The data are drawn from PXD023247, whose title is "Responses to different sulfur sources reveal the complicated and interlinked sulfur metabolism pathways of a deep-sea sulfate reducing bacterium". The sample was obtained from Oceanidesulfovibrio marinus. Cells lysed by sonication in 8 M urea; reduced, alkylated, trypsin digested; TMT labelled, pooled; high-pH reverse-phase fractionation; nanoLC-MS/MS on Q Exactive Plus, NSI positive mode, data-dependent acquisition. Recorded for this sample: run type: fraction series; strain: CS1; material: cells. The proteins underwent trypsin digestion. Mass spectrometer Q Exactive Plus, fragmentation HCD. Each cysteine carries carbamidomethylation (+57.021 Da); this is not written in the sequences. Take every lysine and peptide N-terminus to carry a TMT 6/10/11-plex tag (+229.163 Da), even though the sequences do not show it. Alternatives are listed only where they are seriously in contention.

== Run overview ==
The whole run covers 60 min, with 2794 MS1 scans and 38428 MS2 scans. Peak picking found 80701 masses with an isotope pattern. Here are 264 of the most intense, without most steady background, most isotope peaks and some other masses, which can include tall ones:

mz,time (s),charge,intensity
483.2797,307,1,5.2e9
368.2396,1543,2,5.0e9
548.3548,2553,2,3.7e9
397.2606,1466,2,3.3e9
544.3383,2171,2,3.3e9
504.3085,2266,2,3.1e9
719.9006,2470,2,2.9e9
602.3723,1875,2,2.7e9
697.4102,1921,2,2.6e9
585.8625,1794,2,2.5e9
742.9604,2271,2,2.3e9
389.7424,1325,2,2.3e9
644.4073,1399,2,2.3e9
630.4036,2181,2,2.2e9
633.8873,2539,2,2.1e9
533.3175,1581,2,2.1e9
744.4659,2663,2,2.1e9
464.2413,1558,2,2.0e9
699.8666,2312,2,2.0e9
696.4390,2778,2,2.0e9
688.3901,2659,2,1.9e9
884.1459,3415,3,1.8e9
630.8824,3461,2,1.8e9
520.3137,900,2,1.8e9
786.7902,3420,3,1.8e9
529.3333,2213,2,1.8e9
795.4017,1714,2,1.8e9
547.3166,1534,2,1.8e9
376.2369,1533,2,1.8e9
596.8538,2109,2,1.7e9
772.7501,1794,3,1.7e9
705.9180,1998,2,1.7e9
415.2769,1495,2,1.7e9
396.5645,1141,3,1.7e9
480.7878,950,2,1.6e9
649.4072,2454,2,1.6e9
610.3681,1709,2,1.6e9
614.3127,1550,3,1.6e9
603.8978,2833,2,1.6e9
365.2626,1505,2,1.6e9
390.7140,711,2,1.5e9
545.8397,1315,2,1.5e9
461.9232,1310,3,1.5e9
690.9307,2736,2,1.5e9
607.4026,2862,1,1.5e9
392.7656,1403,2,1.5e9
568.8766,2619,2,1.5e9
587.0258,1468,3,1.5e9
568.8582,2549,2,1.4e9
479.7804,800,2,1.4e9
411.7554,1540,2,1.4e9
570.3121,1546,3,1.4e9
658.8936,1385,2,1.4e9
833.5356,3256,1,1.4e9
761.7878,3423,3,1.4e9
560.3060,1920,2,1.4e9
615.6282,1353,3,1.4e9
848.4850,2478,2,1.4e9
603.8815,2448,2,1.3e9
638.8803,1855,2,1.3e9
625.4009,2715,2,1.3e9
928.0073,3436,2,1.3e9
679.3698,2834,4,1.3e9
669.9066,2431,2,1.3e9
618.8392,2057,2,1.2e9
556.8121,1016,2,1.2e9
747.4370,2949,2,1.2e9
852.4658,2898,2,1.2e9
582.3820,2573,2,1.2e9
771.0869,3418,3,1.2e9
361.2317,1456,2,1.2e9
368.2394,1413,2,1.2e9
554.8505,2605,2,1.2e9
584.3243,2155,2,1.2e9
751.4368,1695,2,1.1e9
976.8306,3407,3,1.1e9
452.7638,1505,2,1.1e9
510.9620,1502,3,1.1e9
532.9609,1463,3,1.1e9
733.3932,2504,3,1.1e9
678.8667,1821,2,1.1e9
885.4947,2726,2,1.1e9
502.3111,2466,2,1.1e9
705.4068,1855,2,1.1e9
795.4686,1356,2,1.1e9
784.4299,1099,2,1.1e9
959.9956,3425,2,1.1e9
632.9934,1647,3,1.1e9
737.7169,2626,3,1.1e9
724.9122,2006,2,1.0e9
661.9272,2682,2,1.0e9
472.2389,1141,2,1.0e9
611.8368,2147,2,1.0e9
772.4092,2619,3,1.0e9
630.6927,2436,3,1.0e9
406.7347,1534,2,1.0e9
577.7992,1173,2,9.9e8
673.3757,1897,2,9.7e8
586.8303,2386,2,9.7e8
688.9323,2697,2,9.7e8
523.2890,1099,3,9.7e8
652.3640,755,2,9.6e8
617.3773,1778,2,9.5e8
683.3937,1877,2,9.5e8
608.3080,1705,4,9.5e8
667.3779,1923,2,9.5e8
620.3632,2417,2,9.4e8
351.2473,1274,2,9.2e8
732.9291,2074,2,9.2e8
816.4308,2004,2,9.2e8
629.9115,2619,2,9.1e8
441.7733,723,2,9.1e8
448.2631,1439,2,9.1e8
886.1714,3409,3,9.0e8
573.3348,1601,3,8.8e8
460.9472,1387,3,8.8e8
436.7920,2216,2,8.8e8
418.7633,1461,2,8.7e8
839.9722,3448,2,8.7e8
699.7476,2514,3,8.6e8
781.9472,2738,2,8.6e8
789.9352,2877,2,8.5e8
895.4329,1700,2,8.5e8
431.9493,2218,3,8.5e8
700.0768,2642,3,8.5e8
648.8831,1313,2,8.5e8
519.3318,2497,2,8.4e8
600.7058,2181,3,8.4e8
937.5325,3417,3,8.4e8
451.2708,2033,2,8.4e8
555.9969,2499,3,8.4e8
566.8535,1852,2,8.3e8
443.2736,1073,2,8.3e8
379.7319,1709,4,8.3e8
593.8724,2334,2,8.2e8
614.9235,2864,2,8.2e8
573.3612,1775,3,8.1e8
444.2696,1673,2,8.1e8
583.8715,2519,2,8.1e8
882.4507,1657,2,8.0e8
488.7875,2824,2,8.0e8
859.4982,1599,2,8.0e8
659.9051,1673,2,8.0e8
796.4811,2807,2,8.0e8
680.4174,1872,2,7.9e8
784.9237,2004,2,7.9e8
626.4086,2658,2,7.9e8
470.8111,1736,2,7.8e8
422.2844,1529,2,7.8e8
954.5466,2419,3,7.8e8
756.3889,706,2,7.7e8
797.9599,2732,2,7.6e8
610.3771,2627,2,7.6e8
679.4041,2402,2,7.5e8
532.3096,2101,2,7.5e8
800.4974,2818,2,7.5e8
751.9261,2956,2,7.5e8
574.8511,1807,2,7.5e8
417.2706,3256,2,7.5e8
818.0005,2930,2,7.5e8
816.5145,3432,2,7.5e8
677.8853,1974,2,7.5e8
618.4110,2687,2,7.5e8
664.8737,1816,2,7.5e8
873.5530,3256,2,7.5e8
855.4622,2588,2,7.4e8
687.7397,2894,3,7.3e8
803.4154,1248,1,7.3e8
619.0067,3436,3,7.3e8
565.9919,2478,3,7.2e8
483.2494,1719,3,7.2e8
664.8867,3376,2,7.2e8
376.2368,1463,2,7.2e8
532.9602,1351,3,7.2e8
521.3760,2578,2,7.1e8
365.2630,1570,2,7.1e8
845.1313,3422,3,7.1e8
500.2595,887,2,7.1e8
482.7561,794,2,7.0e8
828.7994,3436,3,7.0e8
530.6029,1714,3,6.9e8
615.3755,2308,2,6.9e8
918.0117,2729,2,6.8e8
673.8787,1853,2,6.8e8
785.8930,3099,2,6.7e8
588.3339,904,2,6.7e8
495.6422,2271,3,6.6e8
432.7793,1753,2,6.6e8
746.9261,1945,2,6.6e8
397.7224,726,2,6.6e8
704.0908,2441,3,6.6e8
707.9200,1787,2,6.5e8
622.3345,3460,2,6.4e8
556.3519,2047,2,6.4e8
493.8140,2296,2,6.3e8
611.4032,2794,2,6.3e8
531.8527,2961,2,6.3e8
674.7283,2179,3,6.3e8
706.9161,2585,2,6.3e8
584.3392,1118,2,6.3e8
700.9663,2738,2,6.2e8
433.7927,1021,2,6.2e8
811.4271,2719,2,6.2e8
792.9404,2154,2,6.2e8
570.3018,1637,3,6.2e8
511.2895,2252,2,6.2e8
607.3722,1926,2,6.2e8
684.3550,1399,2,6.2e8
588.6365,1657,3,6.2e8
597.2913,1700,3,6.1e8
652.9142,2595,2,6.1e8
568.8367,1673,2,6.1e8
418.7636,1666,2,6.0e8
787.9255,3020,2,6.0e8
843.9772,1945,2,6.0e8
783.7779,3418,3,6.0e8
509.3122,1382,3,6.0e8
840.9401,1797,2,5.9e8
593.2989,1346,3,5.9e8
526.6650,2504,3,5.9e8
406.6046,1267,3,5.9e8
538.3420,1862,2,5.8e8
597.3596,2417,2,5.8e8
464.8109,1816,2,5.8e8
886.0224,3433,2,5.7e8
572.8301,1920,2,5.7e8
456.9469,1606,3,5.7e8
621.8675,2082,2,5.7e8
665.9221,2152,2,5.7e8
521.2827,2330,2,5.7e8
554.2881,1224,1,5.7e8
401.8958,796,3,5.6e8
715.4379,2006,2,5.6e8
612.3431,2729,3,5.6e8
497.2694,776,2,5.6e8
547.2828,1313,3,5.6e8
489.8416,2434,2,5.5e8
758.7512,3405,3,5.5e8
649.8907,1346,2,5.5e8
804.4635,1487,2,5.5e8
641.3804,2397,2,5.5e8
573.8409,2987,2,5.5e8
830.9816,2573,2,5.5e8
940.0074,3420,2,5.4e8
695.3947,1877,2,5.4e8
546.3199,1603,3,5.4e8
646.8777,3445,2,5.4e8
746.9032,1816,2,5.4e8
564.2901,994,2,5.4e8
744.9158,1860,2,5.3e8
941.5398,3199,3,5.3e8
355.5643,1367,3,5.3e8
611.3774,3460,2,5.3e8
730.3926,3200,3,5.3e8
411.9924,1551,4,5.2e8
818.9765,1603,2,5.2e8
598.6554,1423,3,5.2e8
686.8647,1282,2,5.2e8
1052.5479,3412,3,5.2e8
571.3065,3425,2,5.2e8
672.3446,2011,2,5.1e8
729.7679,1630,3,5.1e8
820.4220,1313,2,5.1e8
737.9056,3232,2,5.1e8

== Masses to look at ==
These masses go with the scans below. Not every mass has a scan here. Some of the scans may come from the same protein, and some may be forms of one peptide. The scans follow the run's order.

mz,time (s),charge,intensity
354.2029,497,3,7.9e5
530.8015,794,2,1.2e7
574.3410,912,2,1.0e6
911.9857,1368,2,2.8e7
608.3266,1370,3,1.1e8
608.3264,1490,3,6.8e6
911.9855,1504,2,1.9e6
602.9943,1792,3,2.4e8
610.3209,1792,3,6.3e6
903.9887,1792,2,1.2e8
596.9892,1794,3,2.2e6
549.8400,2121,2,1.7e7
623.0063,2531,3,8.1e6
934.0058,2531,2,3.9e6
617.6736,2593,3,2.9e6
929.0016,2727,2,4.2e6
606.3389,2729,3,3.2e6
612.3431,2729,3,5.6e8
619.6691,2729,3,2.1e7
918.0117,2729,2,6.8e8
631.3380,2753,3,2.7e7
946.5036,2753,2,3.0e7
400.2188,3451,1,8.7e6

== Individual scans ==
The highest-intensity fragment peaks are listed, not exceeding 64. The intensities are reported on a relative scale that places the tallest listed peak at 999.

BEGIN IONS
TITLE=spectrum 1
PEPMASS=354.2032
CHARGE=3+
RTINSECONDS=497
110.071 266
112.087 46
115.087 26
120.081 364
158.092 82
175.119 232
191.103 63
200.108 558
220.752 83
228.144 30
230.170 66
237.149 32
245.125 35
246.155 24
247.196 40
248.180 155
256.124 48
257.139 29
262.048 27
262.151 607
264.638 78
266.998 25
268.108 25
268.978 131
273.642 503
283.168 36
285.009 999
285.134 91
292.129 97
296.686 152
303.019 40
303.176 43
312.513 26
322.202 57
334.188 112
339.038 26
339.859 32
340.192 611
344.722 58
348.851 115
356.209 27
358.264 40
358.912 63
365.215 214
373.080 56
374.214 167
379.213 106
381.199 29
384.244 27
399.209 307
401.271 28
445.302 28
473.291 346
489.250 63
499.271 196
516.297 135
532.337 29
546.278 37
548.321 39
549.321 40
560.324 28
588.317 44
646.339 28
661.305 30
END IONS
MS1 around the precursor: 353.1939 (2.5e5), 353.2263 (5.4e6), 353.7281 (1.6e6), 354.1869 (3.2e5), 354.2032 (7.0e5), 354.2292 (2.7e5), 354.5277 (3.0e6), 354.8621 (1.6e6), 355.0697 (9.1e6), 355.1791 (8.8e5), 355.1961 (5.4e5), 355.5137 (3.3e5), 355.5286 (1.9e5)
Labelled peaks: y1 +R 175.119 | y2 +A 246.155 | y3 +G 303.176 | y4 +A 374.214 | b3 +DGS 489.250 | b4 +V 588.317 | y1-NH3 158.092 | y2-H2O 228.144 | a4 560.324 | R-NH3 immonium 112.087 | tag ion 230.170
Top candidate: DGSVVAGAR, 0.90

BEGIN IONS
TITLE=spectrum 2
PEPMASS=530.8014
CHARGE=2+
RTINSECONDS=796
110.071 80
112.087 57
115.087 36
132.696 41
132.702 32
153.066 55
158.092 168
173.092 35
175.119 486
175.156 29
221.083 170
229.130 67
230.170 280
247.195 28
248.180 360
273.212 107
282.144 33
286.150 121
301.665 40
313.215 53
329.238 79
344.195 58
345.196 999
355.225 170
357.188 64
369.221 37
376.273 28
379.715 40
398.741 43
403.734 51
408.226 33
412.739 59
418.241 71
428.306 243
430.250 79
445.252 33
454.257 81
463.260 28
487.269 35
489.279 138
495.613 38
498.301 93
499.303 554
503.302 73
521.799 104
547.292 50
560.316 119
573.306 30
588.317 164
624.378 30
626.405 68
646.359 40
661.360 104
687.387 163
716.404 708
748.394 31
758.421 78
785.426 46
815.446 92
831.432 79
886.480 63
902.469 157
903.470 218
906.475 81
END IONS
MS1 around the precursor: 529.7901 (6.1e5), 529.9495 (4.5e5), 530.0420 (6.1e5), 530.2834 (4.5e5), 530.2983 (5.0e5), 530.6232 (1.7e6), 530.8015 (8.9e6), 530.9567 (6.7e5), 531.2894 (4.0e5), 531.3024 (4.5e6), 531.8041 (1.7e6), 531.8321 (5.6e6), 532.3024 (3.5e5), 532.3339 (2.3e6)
Labelled peaks: y1 +R 175.119 | y8 716.404 | b1 +D 345.196 | b4 +GSV 588.317 | b5 +V 687.387 | b6 +A 758.421 | b7 +G 815.446 | b8 +A 886.480 | y1-NH3 158.092 | y2-NH3 229.130 | y3-NH3 286.150 | y4-NH3 357.188 | precursor-H2O^2 521.799 | R-NH3 immonium 112.087 | tag ion 230.170
Top candidate: DGSVVAGAR, 0.98

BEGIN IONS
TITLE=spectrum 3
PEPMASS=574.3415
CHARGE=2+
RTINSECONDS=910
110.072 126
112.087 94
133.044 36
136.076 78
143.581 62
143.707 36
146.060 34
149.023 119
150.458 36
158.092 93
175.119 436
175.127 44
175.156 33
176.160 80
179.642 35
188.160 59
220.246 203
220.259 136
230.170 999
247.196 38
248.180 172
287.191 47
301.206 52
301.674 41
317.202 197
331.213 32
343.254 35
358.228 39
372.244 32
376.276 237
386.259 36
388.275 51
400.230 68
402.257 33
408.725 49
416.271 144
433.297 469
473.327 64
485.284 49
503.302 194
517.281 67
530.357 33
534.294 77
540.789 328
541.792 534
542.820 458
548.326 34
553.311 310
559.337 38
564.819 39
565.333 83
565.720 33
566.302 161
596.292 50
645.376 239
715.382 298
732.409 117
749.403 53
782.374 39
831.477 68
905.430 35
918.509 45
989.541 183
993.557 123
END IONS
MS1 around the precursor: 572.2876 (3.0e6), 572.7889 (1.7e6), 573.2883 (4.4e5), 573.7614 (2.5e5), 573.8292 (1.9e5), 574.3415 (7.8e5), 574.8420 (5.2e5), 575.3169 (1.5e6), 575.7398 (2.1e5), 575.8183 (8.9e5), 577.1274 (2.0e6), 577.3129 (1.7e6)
Labelled peaks: y1 +K 376.276 | y2 +G 433.297 | y3 +D 548.326 | y4 +P 645.376 | y5 +S 732.409 | y6 +V 831.477 | b1 +S 317.202 | b2 +V 416.271 | b3 +S 503.302 | b5 +PD 715.382 | a2 388.275 | precursor-H2O^2 565.333 | tag ion 230.170
Top candidate: SVSPDGK, 0.99

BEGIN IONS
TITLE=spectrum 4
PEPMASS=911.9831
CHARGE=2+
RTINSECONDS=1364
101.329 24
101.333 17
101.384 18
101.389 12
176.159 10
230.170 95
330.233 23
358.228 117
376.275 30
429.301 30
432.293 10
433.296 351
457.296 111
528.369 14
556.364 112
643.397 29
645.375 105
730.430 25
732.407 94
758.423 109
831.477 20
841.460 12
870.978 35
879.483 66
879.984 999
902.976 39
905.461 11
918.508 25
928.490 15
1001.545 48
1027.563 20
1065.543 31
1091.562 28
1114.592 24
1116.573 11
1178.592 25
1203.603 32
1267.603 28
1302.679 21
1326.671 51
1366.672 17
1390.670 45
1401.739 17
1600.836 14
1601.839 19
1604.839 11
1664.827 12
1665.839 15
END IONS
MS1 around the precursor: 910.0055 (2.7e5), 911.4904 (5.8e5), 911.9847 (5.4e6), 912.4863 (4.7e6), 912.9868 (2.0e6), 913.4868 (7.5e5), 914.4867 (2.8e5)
Compared with scan 3, the neutral mass is about 675.28 Da heavier. The peaks in common include scan 3's y1, y2, y4, y5 and y6. Shifted by that mass: scan 3's b2 to 1091.562 (b8 here), b3 to 1178.592 (b9 here), b5 to 1390.670 (b11 here).
Labelled peaks: y1 +K 376.275 | y2 +G 433.296 | y4 +PD 645.375 | y5 +S 732.407 | y6 +V 831.477 | y7 +S 918.508 | y8 +M(+15.99) 1065.543 | y10 +SD 1267.603 | y11 +V 1366.672 | b1 +Q 358.228 | b2 +V 457.296 | b3 +V 556.364 | b4 +S 643.397 | b5 +D 758.423 | b6 +M(+15.99) 905.461 | b8 +SV 1091.562 | b9 +S 1178.592 | b11 +PD 1390.670 | y8-CH4SO 1001.545 | y9-CH4SO 1116.573 | y10-CH4SO 1203.603 | y11-CH4SO 1302.679 | y12-CH4SO 1401.739 | b6-CH4SO 841.460 | b7-CH4SO 928.490 | b8-CH4SO 1027.563 | b9-CH4SO 1114.592 | b11-CH4SO 1326.671 | a1 330.233 | a2 429.301 | a3 528.369 | a5 730.430 | precursor-CH4SO^2 879.984 | precursor-H2O^2 902.976 | tag ion 230.170
Top candidate: QVVSDM(+15.99)SVSPDGK, 0.99

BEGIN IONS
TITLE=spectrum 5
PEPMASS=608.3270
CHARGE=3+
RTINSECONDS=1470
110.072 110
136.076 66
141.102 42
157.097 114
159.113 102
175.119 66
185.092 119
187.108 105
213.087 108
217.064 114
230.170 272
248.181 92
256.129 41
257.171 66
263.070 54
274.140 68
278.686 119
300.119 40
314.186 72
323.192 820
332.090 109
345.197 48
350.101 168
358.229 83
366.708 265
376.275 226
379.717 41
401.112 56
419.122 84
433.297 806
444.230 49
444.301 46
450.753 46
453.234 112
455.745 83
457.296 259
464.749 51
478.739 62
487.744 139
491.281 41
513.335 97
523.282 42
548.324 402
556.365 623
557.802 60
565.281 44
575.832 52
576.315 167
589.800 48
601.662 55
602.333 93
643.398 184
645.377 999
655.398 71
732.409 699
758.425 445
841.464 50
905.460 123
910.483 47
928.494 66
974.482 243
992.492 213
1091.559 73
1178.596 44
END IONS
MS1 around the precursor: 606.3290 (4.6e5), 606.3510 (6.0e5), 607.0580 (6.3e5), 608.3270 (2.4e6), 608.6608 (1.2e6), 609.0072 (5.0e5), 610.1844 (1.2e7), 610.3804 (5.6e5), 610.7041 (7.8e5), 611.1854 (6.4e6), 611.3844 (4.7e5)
The same neutral mass as scan 4, in a different charge state, but 2 min later. Shared peaks include scan 4's b5, b6, b8, b9, y1, y2, y4 and y5.
Labelled peaks: y1 +K 376.275 | y2 +G 433.297 | y3 +D 548.324 | y4 +P 645.377 | y4^2 323.192 | y5 +S 732.409 | y5^2 366.708 | b1 +Q 358.229 | b2 +V 457.296 | b3 +V 556.365 | b4 +S 643.398 | b5 +D 758.425 | b6 +M(+15.99) 905.460 | b7 +S 992.492 | b8 +V 1091.559 | b9 +S 1178.596 | y4-H2O^2 314.186 | y7-H2O^2 450.753 | b6-CH4SO 841.464 | b7-CH4SO 928.494 | b7-H2O 974.482 | SP-CO internal 157.097 | VS-CO internal 159.113 | SP internal 185.092 | VS internal 187.108 | PD internal 213.087 | SVS-H2O internal 256.129 | DM(+15.99) internal 263.070 | SVS internal 274.140 | SPD internal 300.119 | SDM(+15.99)-H2O internal 332.090 | SDM(+15.99) internal 350.101 | tag ion 230.170
Top candidate: QVVSDM(+15.99)SVSPDGK, 0.99

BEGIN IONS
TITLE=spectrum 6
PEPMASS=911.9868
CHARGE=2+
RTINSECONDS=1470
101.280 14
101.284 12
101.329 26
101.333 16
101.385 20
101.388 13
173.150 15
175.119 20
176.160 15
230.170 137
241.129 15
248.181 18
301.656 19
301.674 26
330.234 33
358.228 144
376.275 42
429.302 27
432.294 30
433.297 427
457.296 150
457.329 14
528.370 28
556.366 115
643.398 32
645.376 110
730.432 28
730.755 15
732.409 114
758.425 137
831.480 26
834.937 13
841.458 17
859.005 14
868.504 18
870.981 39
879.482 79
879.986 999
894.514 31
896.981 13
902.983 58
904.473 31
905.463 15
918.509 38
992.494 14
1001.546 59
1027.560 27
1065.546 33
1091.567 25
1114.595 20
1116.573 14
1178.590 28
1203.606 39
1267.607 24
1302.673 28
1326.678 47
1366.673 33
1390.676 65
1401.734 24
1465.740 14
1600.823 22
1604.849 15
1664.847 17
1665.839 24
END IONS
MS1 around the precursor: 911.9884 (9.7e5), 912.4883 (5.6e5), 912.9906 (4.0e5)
Same neutral mass as scan 5, in a different charge state and at about the same time. The peaks in common include that scan's b6, b7, b8, b9, y1, y2, y4 and y5.
Labelled peaks: y1 +K 376.275 | y2 +G 433.297 | y4 +PD 645.376 | y5 +S 732.409 | y6 +V 831.480 | y7 +S 918.509 | y8 +M(+15.99) 1065.546 | y10 +SD 1267.607 | y11 +V 1366.673 | y12 +V 1465.740 | b1 +Q 358.228 | b2 +V 457.296 | b3 +V 556.366 | b4 +S 643.398 | b5 +D 758.425 | b6 +M(+15.99) 905.463 | b7 +S 992.494 | b8 +V 1091.567 | b9 +S 1178.590 | b11 +PD 1390.676 | y8-CH4SO 1001.546 | y9-CH4SO 1116.573 | y10-CH4SO 1203.606 | y11-CH4SO 1302.673 | y12-CH4SO 1401.734 | b6-CH4SO 841.458 | b8-CH4SO 1027.560 | b9-CH4SO 1114.595 | b11-CH4SO 1326.678 | a1 330.234 | a2 429.302 | a3 528.370 | a5 730.432 | precursor-CH4SO^2 879.986 | precursor-H2O^2 902.983 | tag ion 230.170
Top candidate: QVVSDM(+15.99)SVSPDGK, 0.99

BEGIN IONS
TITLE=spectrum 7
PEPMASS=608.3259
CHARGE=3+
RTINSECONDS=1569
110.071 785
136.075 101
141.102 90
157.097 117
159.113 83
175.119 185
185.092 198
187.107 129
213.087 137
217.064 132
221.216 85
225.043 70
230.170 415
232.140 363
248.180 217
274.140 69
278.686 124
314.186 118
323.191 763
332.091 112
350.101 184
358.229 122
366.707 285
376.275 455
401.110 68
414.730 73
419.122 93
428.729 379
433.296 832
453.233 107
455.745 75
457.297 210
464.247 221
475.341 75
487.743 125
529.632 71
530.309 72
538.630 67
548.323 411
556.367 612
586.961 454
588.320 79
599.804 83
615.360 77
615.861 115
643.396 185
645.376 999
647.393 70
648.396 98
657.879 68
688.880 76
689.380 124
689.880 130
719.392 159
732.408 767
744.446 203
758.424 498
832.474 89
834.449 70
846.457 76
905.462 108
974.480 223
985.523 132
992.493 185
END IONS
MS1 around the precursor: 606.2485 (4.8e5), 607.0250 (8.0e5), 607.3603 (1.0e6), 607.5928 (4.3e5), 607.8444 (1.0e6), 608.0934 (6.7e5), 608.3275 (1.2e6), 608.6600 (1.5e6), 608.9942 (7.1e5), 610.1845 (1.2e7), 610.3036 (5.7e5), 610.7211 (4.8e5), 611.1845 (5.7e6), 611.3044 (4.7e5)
The same neutral mass as scan 6, in a different charge state, but 2 min later. Recurring here: scan 6's b4, b5, b6, b7, y1, y2, y4 and y5.
Labelled peaks: y1 +K 376.275 | y2 +G 433.296 | y3 +D 548.323 | y4 +P 645.376 | y4^2 323.191 | y5 +S 732.408 | y5^2 366.707 | b1 +Q 358.229 | b2 +V 457.297 | b3 +V 556.367 | b4 +S 643.396 | b5 +D 758.424 | b6 +M(+15.99) 905.462 | b7 +S 992.493 | y3-H2O 530.309 | y4-H2O^2 314.186 | b7-H2O 974.480 | SP-CO internal 157.097 | VS-CO internal 159.113 | SP internal 185.092 | VS internal 187.107 | PD internal 213.087 | SVS internal 274.140 | SDM(+15.99)-H2O internal 332.091 | SDM(+15.99) internal 350.101 | tag ion 230.170
Top candidate: QVVSDM(+15.99)SVSPDGK, 0.99

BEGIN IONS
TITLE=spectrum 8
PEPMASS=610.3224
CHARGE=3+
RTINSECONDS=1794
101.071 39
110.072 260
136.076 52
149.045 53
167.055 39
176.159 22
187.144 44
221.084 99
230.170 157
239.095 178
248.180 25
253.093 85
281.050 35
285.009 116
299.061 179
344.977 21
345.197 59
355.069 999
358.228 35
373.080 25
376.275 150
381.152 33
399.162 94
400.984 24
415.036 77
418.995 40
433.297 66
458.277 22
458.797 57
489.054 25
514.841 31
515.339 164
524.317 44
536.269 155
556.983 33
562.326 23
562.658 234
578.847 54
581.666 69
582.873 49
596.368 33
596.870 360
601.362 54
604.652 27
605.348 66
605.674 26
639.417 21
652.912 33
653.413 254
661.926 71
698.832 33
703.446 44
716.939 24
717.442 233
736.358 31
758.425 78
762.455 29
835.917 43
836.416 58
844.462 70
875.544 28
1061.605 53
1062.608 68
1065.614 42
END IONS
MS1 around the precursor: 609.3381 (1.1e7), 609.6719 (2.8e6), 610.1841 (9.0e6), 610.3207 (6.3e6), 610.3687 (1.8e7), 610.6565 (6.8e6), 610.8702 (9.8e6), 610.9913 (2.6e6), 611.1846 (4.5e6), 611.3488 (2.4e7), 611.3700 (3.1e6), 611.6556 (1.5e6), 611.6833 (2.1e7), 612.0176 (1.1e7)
Labelled peaks: no assignments
Top candidate: unknown

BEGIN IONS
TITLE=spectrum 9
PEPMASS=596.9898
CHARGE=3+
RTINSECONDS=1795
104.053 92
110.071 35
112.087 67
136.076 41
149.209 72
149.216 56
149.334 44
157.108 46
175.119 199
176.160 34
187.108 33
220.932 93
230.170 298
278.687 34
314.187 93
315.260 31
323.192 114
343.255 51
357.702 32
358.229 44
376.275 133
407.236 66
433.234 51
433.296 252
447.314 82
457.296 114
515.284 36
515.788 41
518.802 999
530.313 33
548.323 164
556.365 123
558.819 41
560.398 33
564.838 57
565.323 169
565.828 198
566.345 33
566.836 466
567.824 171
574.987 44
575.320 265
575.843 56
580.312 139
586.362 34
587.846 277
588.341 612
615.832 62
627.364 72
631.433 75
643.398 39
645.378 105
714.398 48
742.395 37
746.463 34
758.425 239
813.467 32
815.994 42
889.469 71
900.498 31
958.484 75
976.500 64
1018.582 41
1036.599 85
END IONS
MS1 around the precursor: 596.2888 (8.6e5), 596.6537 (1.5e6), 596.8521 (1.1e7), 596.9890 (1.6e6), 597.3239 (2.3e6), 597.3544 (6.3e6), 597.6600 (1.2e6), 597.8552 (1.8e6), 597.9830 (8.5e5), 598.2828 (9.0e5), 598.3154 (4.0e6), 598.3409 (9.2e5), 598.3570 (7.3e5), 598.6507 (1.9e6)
Relative to scan 4, this peptide measures about 34.00 Da lighter. The peaks in common include scan 4's b1, b2, b3, b4, b5, y1, y2 and y4.
Labelled peaks: y1 +K 376.275 | y2 +G 433.296 | y3 +D 548.323 | y4 +P 645.378 | y4^2 323.192 | y5 +S(-18.01) 714.398 | y5^2 357.702 | y6 +V 813.467 | y6^2 407.236 | y7 +S 900.498 | b1 +Q 358.229 | b2 +V 457.296 | b3 +V 556.365 | b4 +S 643.398 | b5 +D 758.425 | b6 +M 889.469 | b7 +S 976.500 | y3-H2O 530.313 | y4-H2O 627.364 | y4-H2O^2 314.187 | b7-H2O 958.484 | M immonium 104.053 | tag ion 230.170
Top candidate: QVVSDMSVS(-18.01)PDGK, 0.90

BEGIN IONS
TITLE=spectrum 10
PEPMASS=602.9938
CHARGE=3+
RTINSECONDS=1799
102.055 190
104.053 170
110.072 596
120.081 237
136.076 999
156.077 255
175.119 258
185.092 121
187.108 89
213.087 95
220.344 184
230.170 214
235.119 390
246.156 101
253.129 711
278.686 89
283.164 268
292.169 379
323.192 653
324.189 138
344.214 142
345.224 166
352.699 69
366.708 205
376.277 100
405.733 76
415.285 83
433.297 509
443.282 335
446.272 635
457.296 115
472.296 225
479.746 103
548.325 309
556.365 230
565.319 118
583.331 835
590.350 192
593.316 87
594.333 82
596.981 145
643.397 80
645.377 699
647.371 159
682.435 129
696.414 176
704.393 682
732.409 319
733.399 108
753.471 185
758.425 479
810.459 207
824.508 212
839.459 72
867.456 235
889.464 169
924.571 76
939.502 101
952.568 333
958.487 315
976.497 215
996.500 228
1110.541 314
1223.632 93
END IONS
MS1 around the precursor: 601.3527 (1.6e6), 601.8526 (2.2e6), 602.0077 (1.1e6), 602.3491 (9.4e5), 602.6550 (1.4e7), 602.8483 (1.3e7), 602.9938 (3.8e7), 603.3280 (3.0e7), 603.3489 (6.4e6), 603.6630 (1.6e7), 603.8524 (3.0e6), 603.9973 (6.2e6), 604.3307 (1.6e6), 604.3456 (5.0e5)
Relative to scan 4, the neutral mass is about 15.99 Da lighter. The peaks in common include scan 4's b2, b3, b4, b5, y1, y2, y4 and y5. Shifted by that mass: that scan's b6 to 889.464.
Labelled peaks: y1 +K 376.277 | y2 +G 433.297 | y3 +D 548.325 | y4 +P 645.377 | y4^2 323.192 | y5 +S 732.409 | y5^2 366.708 | b2 +QV 457.296 | b3 +V 556.365 | b4 +S 643.397 | b5 +D 758.425 | b6 +M 889.464 | b7 +S 976.497 | y2-H2O 415.285 | b7-H2O 958.487 | M immonium 104.053 | tag ion 230.170
Top candidate: QVVSDMSVSPDGK, 0.99
Looks chimeric with: NVFGGYENIHTVAR, 3+, precursor 602.65. Ions: y1 175.119 | y2 246.156 | y3 345.224 | b2 443.282 | y4 446.272 | y5 583.331 | b3 590.350 | b4 647.371 | y6 696.414 | b5 704.393 | y7 810.459 | b6 867.456 | y8 939.502 | b7 996.500 | b8 1110.541 | b9 1223.632

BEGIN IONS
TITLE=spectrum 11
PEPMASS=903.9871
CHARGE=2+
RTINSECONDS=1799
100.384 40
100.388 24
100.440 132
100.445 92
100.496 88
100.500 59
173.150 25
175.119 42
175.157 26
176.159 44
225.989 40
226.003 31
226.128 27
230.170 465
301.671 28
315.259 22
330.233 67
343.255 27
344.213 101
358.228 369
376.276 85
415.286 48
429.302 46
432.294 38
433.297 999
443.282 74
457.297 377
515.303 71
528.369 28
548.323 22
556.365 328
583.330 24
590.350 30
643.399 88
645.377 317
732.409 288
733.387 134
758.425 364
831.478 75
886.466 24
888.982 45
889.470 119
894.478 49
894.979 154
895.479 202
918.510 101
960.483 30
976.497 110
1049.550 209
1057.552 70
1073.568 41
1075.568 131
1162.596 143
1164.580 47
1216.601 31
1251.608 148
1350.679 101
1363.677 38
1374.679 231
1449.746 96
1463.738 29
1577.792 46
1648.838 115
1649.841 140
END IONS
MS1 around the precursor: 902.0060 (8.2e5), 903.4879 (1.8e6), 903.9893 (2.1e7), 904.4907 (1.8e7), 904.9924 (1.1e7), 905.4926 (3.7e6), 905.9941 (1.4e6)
The same neutral mass as scan 10, in a different charge state and at about the same time. Recurring here: scan 10's b5, b6, b7, y1, y2, y3, y4 and y5.
Labelled peaks: y1 +K 376.276 | y2 +G 433.297 | y3 +D 548.323 | y4 +P 645.377 | y5 +S 732.409 | y6 +V 831.478 | y7 +S 918.510 | y8 +M 1049.550 | y9 +D 1164.580 | y10 +S 1251.608 | y11 +V 1350.679 | y12 +V 1449.746 | b1 +Q 358.228 | b2 +V 457.297 | b3 +V 556.365 | b4 +S 643.399 | b5 +D 758.425 | b6 +M 889.470 | b7 +S 976.497 | b8 +V 1075.568 | b9 +S 1162.596 | b11 +PD 1374.679 | y2-H2O 415.286 | b8-H2O 1057.552 | a1 330.233 | a2 429.302 | a3 528.369 | precursor-H2O^2 894.979 | precursor-NH3^2 895.479 | tag ion 230.170
Top candidate: QVVSDMSVSPDGK, 0.99

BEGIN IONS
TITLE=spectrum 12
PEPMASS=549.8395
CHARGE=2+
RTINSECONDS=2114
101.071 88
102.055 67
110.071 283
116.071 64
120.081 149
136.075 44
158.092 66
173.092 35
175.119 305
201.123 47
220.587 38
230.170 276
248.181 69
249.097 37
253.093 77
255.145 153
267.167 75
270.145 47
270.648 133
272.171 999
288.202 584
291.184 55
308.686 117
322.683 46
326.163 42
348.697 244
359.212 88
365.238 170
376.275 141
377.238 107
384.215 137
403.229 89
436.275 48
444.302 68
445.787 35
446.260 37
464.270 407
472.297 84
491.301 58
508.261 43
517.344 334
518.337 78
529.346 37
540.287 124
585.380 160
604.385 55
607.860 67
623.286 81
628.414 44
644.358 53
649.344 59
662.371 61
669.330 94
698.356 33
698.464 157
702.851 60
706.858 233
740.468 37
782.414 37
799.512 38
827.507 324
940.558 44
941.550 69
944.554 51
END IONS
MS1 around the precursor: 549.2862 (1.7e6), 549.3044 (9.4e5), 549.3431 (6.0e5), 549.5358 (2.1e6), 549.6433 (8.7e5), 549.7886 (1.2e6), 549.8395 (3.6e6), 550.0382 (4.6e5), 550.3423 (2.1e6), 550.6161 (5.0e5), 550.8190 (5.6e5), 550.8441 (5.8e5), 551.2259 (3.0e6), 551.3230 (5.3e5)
Labelled peaks: y1 +R 175.119 | y2 +P 272.171 | y6 740.468 | b1 +E 359.212 | b2 +L 472.297 | b3 +L 585.380 | b4 +L 698.464 | b5 +E 827.507 | y1-NH3 158.092 | y2-NH3 255.145 | a2 444.302 | a5 799.512 | E immonium 102.055 | tag ion 230.170
Top candidate: ELLLEPR, 0.99

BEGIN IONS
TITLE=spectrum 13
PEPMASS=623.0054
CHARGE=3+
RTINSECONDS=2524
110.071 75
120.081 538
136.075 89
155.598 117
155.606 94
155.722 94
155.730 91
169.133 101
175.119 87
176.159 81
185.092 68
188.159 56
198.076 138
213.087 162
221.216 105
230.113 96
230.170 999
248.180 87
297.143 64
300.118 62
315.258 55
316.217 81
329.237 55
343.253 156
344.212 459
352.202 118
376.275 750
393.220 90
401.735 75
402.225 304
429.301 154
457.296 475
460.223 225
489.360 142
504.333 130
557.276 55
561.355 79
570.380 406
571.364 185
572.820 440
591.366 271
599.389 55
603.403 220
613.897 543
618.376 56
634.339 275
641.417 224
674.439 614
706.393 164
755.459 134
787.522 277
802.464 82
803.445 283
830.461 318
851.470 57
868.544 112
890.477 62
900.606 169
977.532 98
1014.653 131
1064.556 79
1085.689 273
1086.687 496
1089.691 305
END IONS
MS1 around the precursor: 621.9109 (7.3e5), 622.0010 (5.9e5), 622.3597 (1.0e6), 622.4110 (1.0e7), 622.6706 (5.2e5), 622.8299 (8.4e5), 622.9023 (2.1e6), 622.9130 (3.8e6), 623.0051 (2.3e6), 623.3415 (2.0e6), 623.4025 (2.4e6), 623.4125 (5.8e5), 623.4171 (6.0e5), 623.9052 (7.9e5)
Labelled peaks: y1 +K 376.275 | y2 +Q 504.333 | y3 +S 591.366 | y4 +D 706.393 | y5 +P 803.445 | y5^2 402.225 | y6 +S 890.477 | b1 +V 329.237 | b3 +W(+31.99)S 634.339 | b5 +PV 830.461 | b6 +F 977.532 | b7 +S 1064.556 | y5-H2O^2 393.220 | a5 802.464 | SPD internal 300.118 | F immonium 120.081 | tag ion 230.170
Top candidate: VW(+31.99)SPVFSPDSQK, 0.90

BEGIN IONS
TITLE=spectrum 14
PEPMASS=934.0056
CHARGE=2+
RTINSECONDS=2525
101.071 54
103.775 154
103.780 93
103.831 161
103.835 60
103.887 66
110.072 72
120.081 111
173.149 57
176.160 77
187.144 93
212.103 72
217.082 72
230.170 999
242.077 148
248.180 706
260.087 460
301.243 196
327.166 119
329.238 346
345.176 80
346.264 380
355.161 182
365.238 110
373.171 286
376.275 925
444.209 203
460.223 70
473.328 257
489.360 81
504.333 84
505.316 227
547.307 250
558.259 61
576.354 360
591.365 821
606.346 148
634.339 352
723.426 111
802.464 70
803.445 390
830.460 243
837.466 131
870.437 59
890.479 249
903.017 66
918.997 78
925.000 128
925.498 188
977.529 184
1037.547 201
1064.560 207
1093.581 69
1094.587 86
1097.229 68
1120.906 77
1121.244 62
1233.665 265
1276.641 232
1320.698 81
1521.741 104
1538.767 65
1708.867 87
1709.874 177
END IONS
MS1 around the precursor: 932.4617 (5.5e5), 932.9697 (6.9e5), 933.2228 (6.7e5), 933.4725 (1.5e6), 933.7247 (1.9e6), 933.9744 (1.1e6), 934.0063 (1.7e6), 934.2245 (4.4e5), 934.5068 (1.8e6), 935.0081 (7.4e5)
The same neutral mass as scan 13, at another charge and at about the same time. Shared peaks include scan 13's b5, b6, b7, y1, y2, y3, y5 and y6.
Labelled peaks: y1 +K 376.275 | y2 +Q 504.333 | y3 +S 591.365 | y5 +PD 803.445 | y6 +S 890.479 | y7 +F 1037.547 | y9 +PV 1233.665 | y10 +S 1320.698 | y11 +W(+31.99) 1538.767 | b1 +V 329.238 | b2 +W(+31.99) 547.307 | b3 +S 634.339 | b5 +PV 830.460 | b6 +F 977.529 | b7 +S 1064.560 | b9 +PD 1276.641 | y11-NH3 1521.741 | a1 301.243 | a3 606.346 | a5 802.464 | precursor-H2O^2 925.000 | precursor-NH3^2 925.498 | Q immonium 101.071 | F immonium 120.081 | tag ion 230.170
Top candidate: VW(+31.99)SPVFSPDSQK, 0.90

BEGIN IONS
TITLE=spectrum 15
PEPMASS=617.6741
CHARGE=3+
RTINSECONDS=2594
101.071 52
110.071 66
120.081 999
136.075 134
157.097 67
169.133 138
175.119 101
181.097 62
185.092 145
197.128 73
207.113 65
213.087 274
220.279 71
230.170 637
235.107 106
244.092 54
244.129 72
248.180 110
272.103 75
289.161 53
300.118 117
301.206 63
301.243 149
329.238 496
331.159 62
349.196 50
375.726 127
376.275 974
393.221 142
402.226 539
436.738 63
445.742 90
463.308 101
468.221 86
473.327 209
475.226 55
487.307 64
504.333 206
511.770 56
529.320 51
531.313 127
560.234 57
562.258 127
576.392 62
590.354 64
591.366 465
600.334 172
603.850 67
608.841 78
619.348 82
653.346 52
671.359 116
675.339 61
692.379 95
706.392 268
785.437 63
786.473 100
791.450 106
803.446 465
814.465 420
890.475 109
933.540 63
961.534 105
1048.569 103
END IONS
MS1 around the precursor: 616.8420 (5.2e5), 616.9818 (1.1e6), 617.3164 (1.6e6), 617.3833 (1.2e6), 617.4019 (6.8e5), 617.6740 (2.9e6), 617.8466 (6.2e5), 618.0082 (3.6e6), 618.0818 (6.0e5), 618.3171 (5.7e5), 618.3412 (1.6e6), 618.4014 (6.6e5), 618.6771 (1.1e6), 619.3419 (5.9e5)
Compared with scan 13, the neutral mass is about 15.99 Da lighter. Recurring here: that scan's b1, y1, y2, y3, y4, y5, y5^2 and y6. Shifted by that mass: scan 13's b5 to 814.465, b6 to 961.534, b7 to 1048.569.
Labelled peaks: y1 +K 376.275 | y2 +Q 504.333 | y3 +S 591.366 | y4 +D 706.392 | y5 +P 803.446 | y5^2 402.226 | y6 +S 890.475 | y6^2 445.742 | b1 +V 329.238 | b2 +W(+15.99) 531.313 | b5 +SPV 814.465 | b6 +F 961.534 | b7 +S 1048.569 | y2-NH3 487.307 | y5-H2O 785.437 | y5-H2O^2 393.221 | y6-H2O^2 436.738 | b3-H2O 600.334 | a1 301.243 | a3 590.354 | a5 786.473 | a6 933.540 | SP-CO internal 157.097 | PV-CO internal 169.133 | SP internal 185.092 | PV internal 197.128 | FS-CO internal 207.113 | PD internal 213.087 | FS internal 235.107 | SPD internal 300.118 | Q immonium 101.071 | F immonium 120.081 | tag ion 230.170
Top candidate: VW(+15.99)SPVFSPDSQK, 0.75

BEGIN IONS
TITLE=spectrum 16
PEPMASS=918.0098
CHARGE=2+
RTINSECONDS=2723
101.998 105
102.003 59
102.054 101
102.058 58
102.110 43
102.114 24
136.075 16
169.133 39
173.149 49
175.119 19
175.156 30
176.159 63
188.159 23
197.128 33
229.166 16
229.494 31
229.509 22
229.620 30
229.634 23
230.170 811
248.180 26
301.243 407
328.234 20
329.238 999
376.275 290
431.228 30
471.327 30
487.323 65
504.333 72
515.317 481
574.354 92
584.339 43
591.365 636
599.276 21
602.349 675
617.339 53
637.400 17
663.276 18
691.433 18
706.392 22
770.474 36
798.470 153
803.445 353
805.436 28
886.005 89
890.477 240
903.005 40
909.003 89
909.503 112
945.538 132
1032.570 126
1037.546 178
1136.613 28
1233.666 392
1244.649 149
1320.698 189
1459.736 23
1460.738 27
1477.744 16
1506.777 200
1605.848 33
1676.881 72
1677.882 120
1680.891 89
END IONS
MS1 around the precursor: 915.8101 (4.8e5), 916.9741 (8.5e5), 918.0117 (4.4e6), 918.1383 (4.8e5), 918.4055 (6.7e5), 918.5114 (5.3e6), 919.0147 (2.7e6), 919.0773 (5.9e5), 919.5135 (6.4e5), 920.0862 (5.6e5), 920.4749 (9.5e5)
Relative to scan 13, this peptide measures about 31.99 Da lighter. Recurring here: scan 13's b1, y1, y2, y3, y4, y5 and y6. Shifted by that mass: scan 13's b3 to 602.349, b5 to 798.470, b6 to 945.538, b7 to 1032.570.
Labelled peaks: y1 +K 376.275 | y2 +Q 504.333 | y3 +S 591.365 | y4 +D 706.392 | y5 +P 803.445 | y6 +S 890.477 | y7 +F 1037.546 | y8 +V 1136.613 | y9 +P 1233.666 | y9^2 617.339 | y10 +S 1320.698 | y11 +W 1506.777 | b1 +V 329.238 | b2 +W 515.317 | b3 +S 602.349 | b5 +PV 798.470 | b6 +F 945.538 | b7 +S 1032.570 | b9 +PD 1244.649 | b11 +SQ 1459.736 | b3-H2O 584.339 | a1 301.243 | a2 487.323 | a3 574.354 | a5 770.474 | precursor-H2O^2 909.003 | precursor-NH3^2 909.503 | PV-CO internal 169.133 | PV internal 197.128 | SPVF internal 431.228 | tag ion 230.170 | b11 isotope 1460.738
Top candidate: VWSPVFSPDSQK, 0.99

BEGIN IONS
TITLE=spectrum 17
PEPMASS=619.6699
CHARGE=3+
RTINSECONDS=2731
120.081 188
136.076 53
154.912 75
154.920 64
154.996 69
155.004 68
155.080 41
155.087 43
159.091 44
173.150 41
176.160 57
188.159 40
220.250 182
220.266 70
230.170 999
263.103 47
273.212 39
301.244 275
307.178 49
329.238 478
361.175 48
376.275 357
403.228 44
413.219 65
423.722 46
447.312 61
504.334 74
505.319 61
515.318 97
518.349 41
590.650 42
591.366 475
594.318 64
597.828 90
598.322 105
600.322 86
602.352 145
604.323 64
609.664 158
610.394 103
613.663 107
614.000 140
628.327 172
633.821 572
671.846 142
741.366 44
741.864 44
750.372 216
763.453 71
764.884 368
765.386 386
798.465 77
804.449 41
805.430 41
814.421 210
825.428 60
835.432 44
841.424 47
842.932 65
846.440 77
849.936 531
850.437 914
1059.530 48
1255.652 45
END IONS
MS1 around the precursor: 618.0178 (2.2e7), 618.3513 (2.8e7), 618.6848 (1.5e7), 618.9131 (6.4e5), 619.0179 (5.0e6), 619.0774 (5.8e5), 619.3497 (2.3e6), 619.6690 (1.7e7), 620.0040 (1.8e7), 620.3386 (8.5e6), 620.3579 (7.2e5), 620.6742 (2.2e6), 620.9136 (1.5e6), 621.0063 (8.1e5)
Relative to scan 16, this peptide measures about 21.98 Da heavier. Recurring here: scan 16's b1, b2, b3, b5, y1, y2 and y3. Moved by the same mass, divided by the ion's charge: scan 16's y5 to 825.428, y7 to 1059.530, y9 to 1255.652, y9^2 to 628.327.
Labelled peaks: y1 +K 376.275 | y2 +Q 504.334 | y3 +S 591.366 | y5 +PD(+21.98) 825.428 | y5^2 413.219 | y7 +FS 1059.530 | y9 +PV 1255.652 | y9^2 628.327 | y10^2 +S 671.846 | y11^2 +W 764.884 | b1 +V 329.238 | b2 +W 515.318 | b3 +S 602.352 | b5 +PV 798.465 | a1 301.244 | precursor-H2O^3 613.663 | precursor-NH3^3 614.000 | F immonium 120.081 | W immonium 159.091 | tag ion 230.170 | y11^2 isotope 765.386
Top candidate: VWSPVFSPDSQK plus a sodium ion in place of a proton (+21.982 Da), site not determined, 0.90

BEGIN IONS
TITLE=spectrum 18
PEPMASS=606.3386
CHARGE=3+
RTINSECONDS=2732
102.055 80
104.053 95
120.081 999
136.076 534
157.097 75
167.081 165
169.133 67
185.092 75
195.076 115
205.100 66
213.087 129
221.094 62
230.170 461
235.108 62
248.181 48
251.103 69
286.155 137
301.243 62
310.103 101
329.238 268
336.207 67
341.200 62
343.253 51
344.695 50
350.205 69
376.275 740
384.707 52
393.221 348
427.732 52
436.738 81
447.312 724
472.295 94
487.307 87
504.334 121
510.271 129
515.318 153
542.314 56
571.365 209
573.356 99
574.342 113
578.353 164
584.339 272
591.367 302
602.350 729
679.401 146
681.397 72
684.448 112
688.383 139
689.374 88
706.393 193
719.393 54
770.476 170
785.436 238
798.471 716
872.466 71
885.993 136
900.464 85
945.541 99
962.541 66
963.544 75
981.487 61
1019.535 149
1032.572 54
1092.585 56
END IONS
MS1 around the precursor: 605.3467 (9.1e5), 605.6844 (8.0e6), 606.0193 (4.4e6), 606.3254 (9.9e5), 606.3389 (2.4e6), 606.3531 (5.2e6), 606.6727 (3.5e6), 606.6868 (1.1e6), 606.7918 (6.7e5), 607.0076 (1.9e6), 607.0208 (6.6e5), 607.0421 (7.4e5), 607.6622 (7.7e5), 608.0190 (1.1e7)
Labelled peaks: no assignments
Top candidate: no peptide assigned

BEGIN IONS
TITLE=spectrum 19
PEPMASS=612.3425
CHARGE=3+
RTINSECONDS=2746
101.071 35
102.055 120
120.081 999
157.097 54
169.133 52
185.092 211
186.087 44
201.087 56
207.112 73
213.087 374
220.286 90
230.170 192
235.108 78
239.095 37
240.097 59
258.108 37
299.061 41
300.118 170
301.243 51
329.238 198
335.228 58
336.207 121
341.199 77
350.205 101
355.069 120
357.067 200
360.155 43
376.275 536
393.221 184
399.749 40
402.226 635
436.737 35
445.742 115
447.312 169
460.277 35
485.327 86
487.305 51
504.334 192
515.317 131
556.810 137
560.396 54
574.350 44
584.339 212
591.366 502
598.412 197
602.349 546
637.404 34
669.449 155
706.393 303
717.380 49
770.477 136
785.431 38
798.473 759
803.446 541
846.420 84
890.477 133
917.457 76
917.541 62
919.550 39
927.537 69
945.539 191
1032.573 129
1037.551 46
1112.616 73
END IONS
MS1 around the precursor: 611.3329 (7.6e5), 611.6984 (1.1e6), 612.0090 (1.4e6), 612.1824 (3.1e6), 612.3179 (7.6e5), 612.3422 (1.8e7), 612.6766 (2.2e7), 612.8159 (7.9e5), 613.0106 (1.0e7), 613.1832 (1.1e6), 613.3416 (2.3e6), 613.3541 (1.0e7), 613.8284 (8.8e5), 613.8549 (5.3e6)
The same neutral mass as scan 16, in a different charge state and at about the same time. Recurring here: scan 16's b7, y1, y2, y3, y4, y5, y6 and y7.
Labelled peaks: y1 +K 376.275 | y2 +Q 504.334 | y3 +S 591.366 | y4 +D 706.393 | y5 +P 803.446 | y5^2 402.226 | y6 +S 890.477 | y6^2 445.742 | y7 +F 1037.551 | b1 +V 329.238 | b2 +W 515.317 | b3 +S 602.349 | b5 +PV 798.473 | b6 +F 945.539 | b7 +S 1032.573 | y2-NH3 487.305 | y5-H2O 785.431 | y5-H2O^2 393.221 | y6-H2O^2 436.737 | b3-H2O 584.339 | b6-H2O 927.537 | a1 301.243 | a3 574.350 | a5 770.477 | a6 917.541 | SP-CO internal 157.097 | SP internal 185.092 | FS-CO internal 207.112 | PD internal 213.087 | FS internal 235.108 | SPD internal 300.118 | Q immonium 101.071 | F immonium 120.081 | tag ion 230.170
Top candidate: VWSPVFSPDSQK, 0.99

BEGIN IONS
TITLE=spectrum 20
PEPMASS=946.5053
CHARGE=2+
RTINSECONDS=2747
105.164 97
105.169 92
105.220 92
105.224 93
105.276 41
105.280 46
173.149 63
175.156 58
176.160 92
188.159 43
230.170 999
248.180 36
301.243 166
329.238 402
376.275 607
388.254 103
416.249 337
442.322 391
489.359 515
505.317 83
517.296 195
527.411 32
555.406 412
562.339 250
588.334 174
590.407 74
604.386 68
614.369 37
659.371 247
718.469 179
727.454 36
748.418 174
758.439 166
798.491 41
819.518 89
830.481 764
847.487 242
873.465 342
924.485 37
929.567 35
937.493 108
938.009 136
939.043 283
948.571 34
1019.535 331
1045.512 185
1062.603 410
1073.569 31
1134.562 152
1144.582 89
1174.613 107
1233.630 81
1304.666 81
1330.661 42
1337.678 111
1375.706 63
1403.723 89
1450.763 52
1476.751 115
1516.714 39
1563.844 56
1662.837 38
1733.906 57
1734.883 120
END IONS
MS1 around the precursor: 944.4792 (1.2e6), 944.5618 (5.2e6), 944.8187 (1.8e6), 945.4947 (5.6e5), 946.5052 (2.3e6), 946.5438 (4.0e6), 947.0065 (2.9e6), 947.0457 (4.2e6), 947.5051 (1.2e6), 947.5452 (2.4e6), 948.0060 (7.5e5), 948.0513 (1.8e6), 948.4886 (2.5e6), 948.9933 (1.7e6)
Labelled peaks: y1 +K 376.275 | y2 +E 505.317 | y3 +G 562.339 | y4 +W 748.418 | y5 +V 847.487 | y7 +GD 1019.535 | y8 +N(+0.98) 1134.562 | y9 +V 1233.630 | y10 +A 1304.666 | y11 +A 1375.706 | y12 +T 1476.751 | b1 +W 416.249 | b2 +T 517.296 | b3 +A 588.334 | b4 +A 659.371 | b5 +V 758.439 | b6 +N(+0.98) 873.465 | b8 +GD 1045.512 | b9 +V 1144.582 | b10 +W 1330.661 | b12 +GE 1516.714 | a1 388.254 | precursor-H2O^2 937.493 | tag ion 230.170
Top candidate: WTAAVN(+0.98)GDVWGEK, 0.99

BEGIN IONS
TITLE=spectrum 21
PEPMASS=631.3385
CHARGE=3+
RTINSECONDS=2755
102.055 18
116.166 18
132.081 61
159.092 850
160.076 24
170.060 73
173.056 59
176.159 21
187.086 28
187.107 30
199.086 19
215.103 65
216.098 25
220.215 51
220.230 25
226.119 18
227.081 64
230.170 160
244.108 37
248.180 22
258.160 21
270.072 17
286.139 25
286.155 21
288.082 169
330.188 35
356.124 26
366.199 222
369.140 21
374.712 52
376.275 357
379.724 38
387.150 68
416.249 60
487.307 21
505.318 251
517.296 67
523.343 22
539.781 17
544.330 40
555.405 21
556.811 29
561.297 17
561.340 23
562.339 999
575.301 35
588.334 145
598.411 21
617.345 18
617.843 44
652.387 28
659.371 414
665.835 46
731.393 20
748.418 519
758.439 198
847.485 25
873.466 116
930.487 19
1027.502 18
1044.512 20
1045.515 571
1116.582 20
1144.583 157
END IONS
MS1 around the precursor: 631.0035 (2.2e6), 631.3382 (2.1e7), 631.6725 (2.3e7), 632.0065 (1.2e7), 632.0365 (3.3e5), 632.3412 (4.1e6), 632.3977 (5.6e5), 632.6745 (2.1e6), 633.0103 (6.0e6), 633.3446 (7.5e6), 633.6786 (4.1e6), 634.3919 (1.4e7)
Same neutral mass as scan 20, at another charge and at about the same time. Shared peaks include scan 20's b6, b8, b9, y1, y2, y3, y4 and y5.
Labelled peaks: y1 +K 376.275 | y2 +E 505.318 | y3 +G 562.339 | y4 +W 748.418 | y4^2 374.712 | y5 +V 847.485 | b1 +W 416.249 | b2 +T 517.296 | b3 +A 588.334 | b4 +A 659.371 | b5 +V 758.439 | b6 +N(+0.98) 873.466 | b7 +G 930.487 | b8 +D 1045.515 | b9 +V 1144.583 | y2-H2O 487.307 | y3-H2O 544.330 | y4-NH3 731.393 | y4-NH3^2 366.199 | b8-H2O 1027.502 | a9 1116.582 | N(+0.98)G internal 173.056 | VN(+0.98)-CO internal 187.107 | VN(+0.98) internal 215.103 | WG internal 244.108 | VW-CO internal 258.160 | AVN(+0.98) internal 286.139 | VW internal 286.155 | N(+0.98)GD internal 288.082 | VN(+0.98)GD internal 387.150 | E immonium 102.055 | W immonium 159.092 | tag ion 230.170
Top candidate: WTAAVN(+0.98)GDVWGEK, 0.99

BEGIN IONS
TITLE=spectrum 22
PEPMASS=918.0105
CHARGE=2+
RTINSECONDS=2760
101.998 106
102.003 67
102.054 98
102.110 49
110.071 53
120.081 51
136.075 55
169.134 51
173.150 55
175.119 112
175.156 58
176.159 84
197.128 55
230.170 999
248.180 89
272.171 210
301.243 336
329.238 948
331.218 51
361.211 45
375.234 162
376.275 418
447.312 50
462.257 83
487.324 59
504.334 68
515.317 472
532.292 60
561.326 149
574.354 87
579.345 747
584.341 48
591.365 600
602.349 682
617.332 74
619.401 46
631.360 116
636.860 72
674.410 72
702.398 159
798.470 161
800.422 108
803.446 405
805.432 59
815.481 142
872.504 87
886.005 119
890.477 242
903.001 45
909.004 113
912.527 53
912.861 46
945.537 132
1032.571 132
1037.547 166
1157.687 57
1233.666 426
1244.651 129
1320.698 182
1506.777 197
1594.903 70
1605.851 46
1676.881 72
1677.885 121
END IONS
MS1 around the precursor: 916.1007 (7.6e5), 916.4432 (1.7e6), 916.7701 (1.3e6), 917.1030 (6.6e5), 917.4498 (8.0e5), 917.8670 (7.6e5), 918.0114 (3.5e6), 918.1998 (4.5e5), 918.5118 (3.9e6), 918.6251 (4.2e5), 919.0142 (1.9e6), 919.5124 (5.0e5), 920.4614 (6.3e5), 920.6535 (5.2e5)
The same neutral mass as scan 19, at another charge and at about the same time. Shared peaks include that scan's b6, b7, y1, y2, y3, y5, y6 and y7.
Labelled peaks: y1 +K 376.275 | y2 +Q 504.334 | y3 +S 591.365 | y5 +PD 803.446 | y6 +S 890.477 | y7 +F 1037.547 | y9 +PV 1233.666 | y9^2 617.332 | y10 +S 1320.698 | y11 +W 1506.777 | b1 +V 329.238 | b2 +W 515.317 | b3 +S 602.349 | b5 +PV 798.470 | b6 +F 945.537 | b7 +S 1032.571 | b9 +PD 1244.651 | b3-H2O 584.341 | a1 301.243 | a2 487.324 | a3 574.354 | precursor-H2O^2 909.004 | PV-CO internal 169.134 | PV internal 197.128 | F immonium 120.081 | tag ion 230.170
Top candidate: VWSPVFSPDSQK, 0.99

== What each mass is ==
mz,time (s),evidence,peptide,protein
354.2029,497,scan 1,DGSVVAGAR,WD40 repeat domain-containing protein (A0A6P1ZGB4)
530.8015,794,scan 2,DGSVVAGAR,WD40 repeat domain-containing protein (A0A6P1ZGB4)
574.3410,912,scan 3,SVSPDGK,WD40 repeat domain-containing protein (A0A6P1ZGB4)
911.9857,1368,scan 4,QVVSDM(+15.99)SVSPDGK,WD40 repeat domain-containing protein (A0A6P1ZGB4)
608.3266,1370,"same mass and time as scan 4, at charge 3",QVVSDM(+15.99)SVSPDGK,WD40 repeat domain-containing protein (A0A6P1ZGB4)
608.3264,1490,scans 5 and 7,QVVSDM(+15.99)SVSPDGK,WD40 repeat domain-containing protein (A0A6P1ZGB4)
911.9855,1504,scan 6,QVVSDM(+15.99)SVSPDGK,WD40 repeat domain-containing protein (A0A6P1ZGB4)
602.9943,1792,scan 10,QVVSDMSVSPDGK,WD40 repeat domain-containing protein (A0A6P1ZGB4)
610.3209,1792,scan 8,unassigned,-
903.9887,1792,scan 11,QVVSDMSVSPDGK,WD40 repeat domain-containing protein (A0A6P1ZGB4)
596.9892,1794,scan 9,QVVSDMSVS(-18.01)PDGK,WD40 repeat domain-containing protein (A0A6P1ZGB4)
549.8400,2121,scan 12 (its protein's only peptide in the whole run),ELLLEPR,Amphi-Trp domain-containing protein (A0A6P1ZEZ3) (rests on one peptide)
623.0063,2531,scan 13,VW(+31.99)SPVFSPDSQK,WD40 repeat domain-containing protein (A0A6P1ZGB4)
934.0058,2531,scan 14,VW(+31.99)SPVFSPDSQK,WD40 repeat domain-containing protein (A0A6P1ZGB4)
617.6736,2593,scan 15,VW(+15.99)SPVFSPDSQK (uncertain),"WD40 repeat domain-containing protein (A0A6P1ZGB4), if the peptide is right"
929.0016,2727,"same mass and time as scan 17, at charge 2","VWSPVFSPDSQK plus a sodium ion in place of a proton (+21.982 Da), site not determined",WD40 repeat domain-containing protein (A0A6P1ZGB4)
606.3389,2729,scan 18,unassigned,-
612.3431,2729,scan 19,VWSPVFSPDSQK,WD40 repeat domain-containing protein (A0A6P1ZGB4)
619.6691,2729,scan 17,VWSPVFSPDSQK with a sodium ion in place of a proton (+21.982 Da) (unlocalised),WD40 repeat domain-containing protein (A0A6P1ZGB4)
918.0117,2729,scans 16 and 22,VWSPVFSPDSQK,WD40 repeat domain-containing protein (A0A6P1ZGB4)
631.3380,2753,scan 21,WTAAVN(+0.98)GDVWGEK,WD40 repeat domain-containing protein (A0A6P1ZGB4)
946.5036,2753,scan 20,WTAAVN(+0.98)GDVWGEK,WD40 repeat domain-containing protein (A0A6P1ZGB4)
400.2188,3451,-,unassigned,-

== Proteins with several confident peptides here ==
- Scans 1, 2, 3, 4, 5, 6, 7, 9, 10, 11, 13, 14, 16, 17, 19, 20, 21 and 22: 5 peptides of WD40 repeat domain-containing protein (DQK91_09075, A0A6P1ZGB4). These scans cover residues 244-252, 297-309, 312-324 and 391-402 of its 423 residues. Scan 15 may belong here too.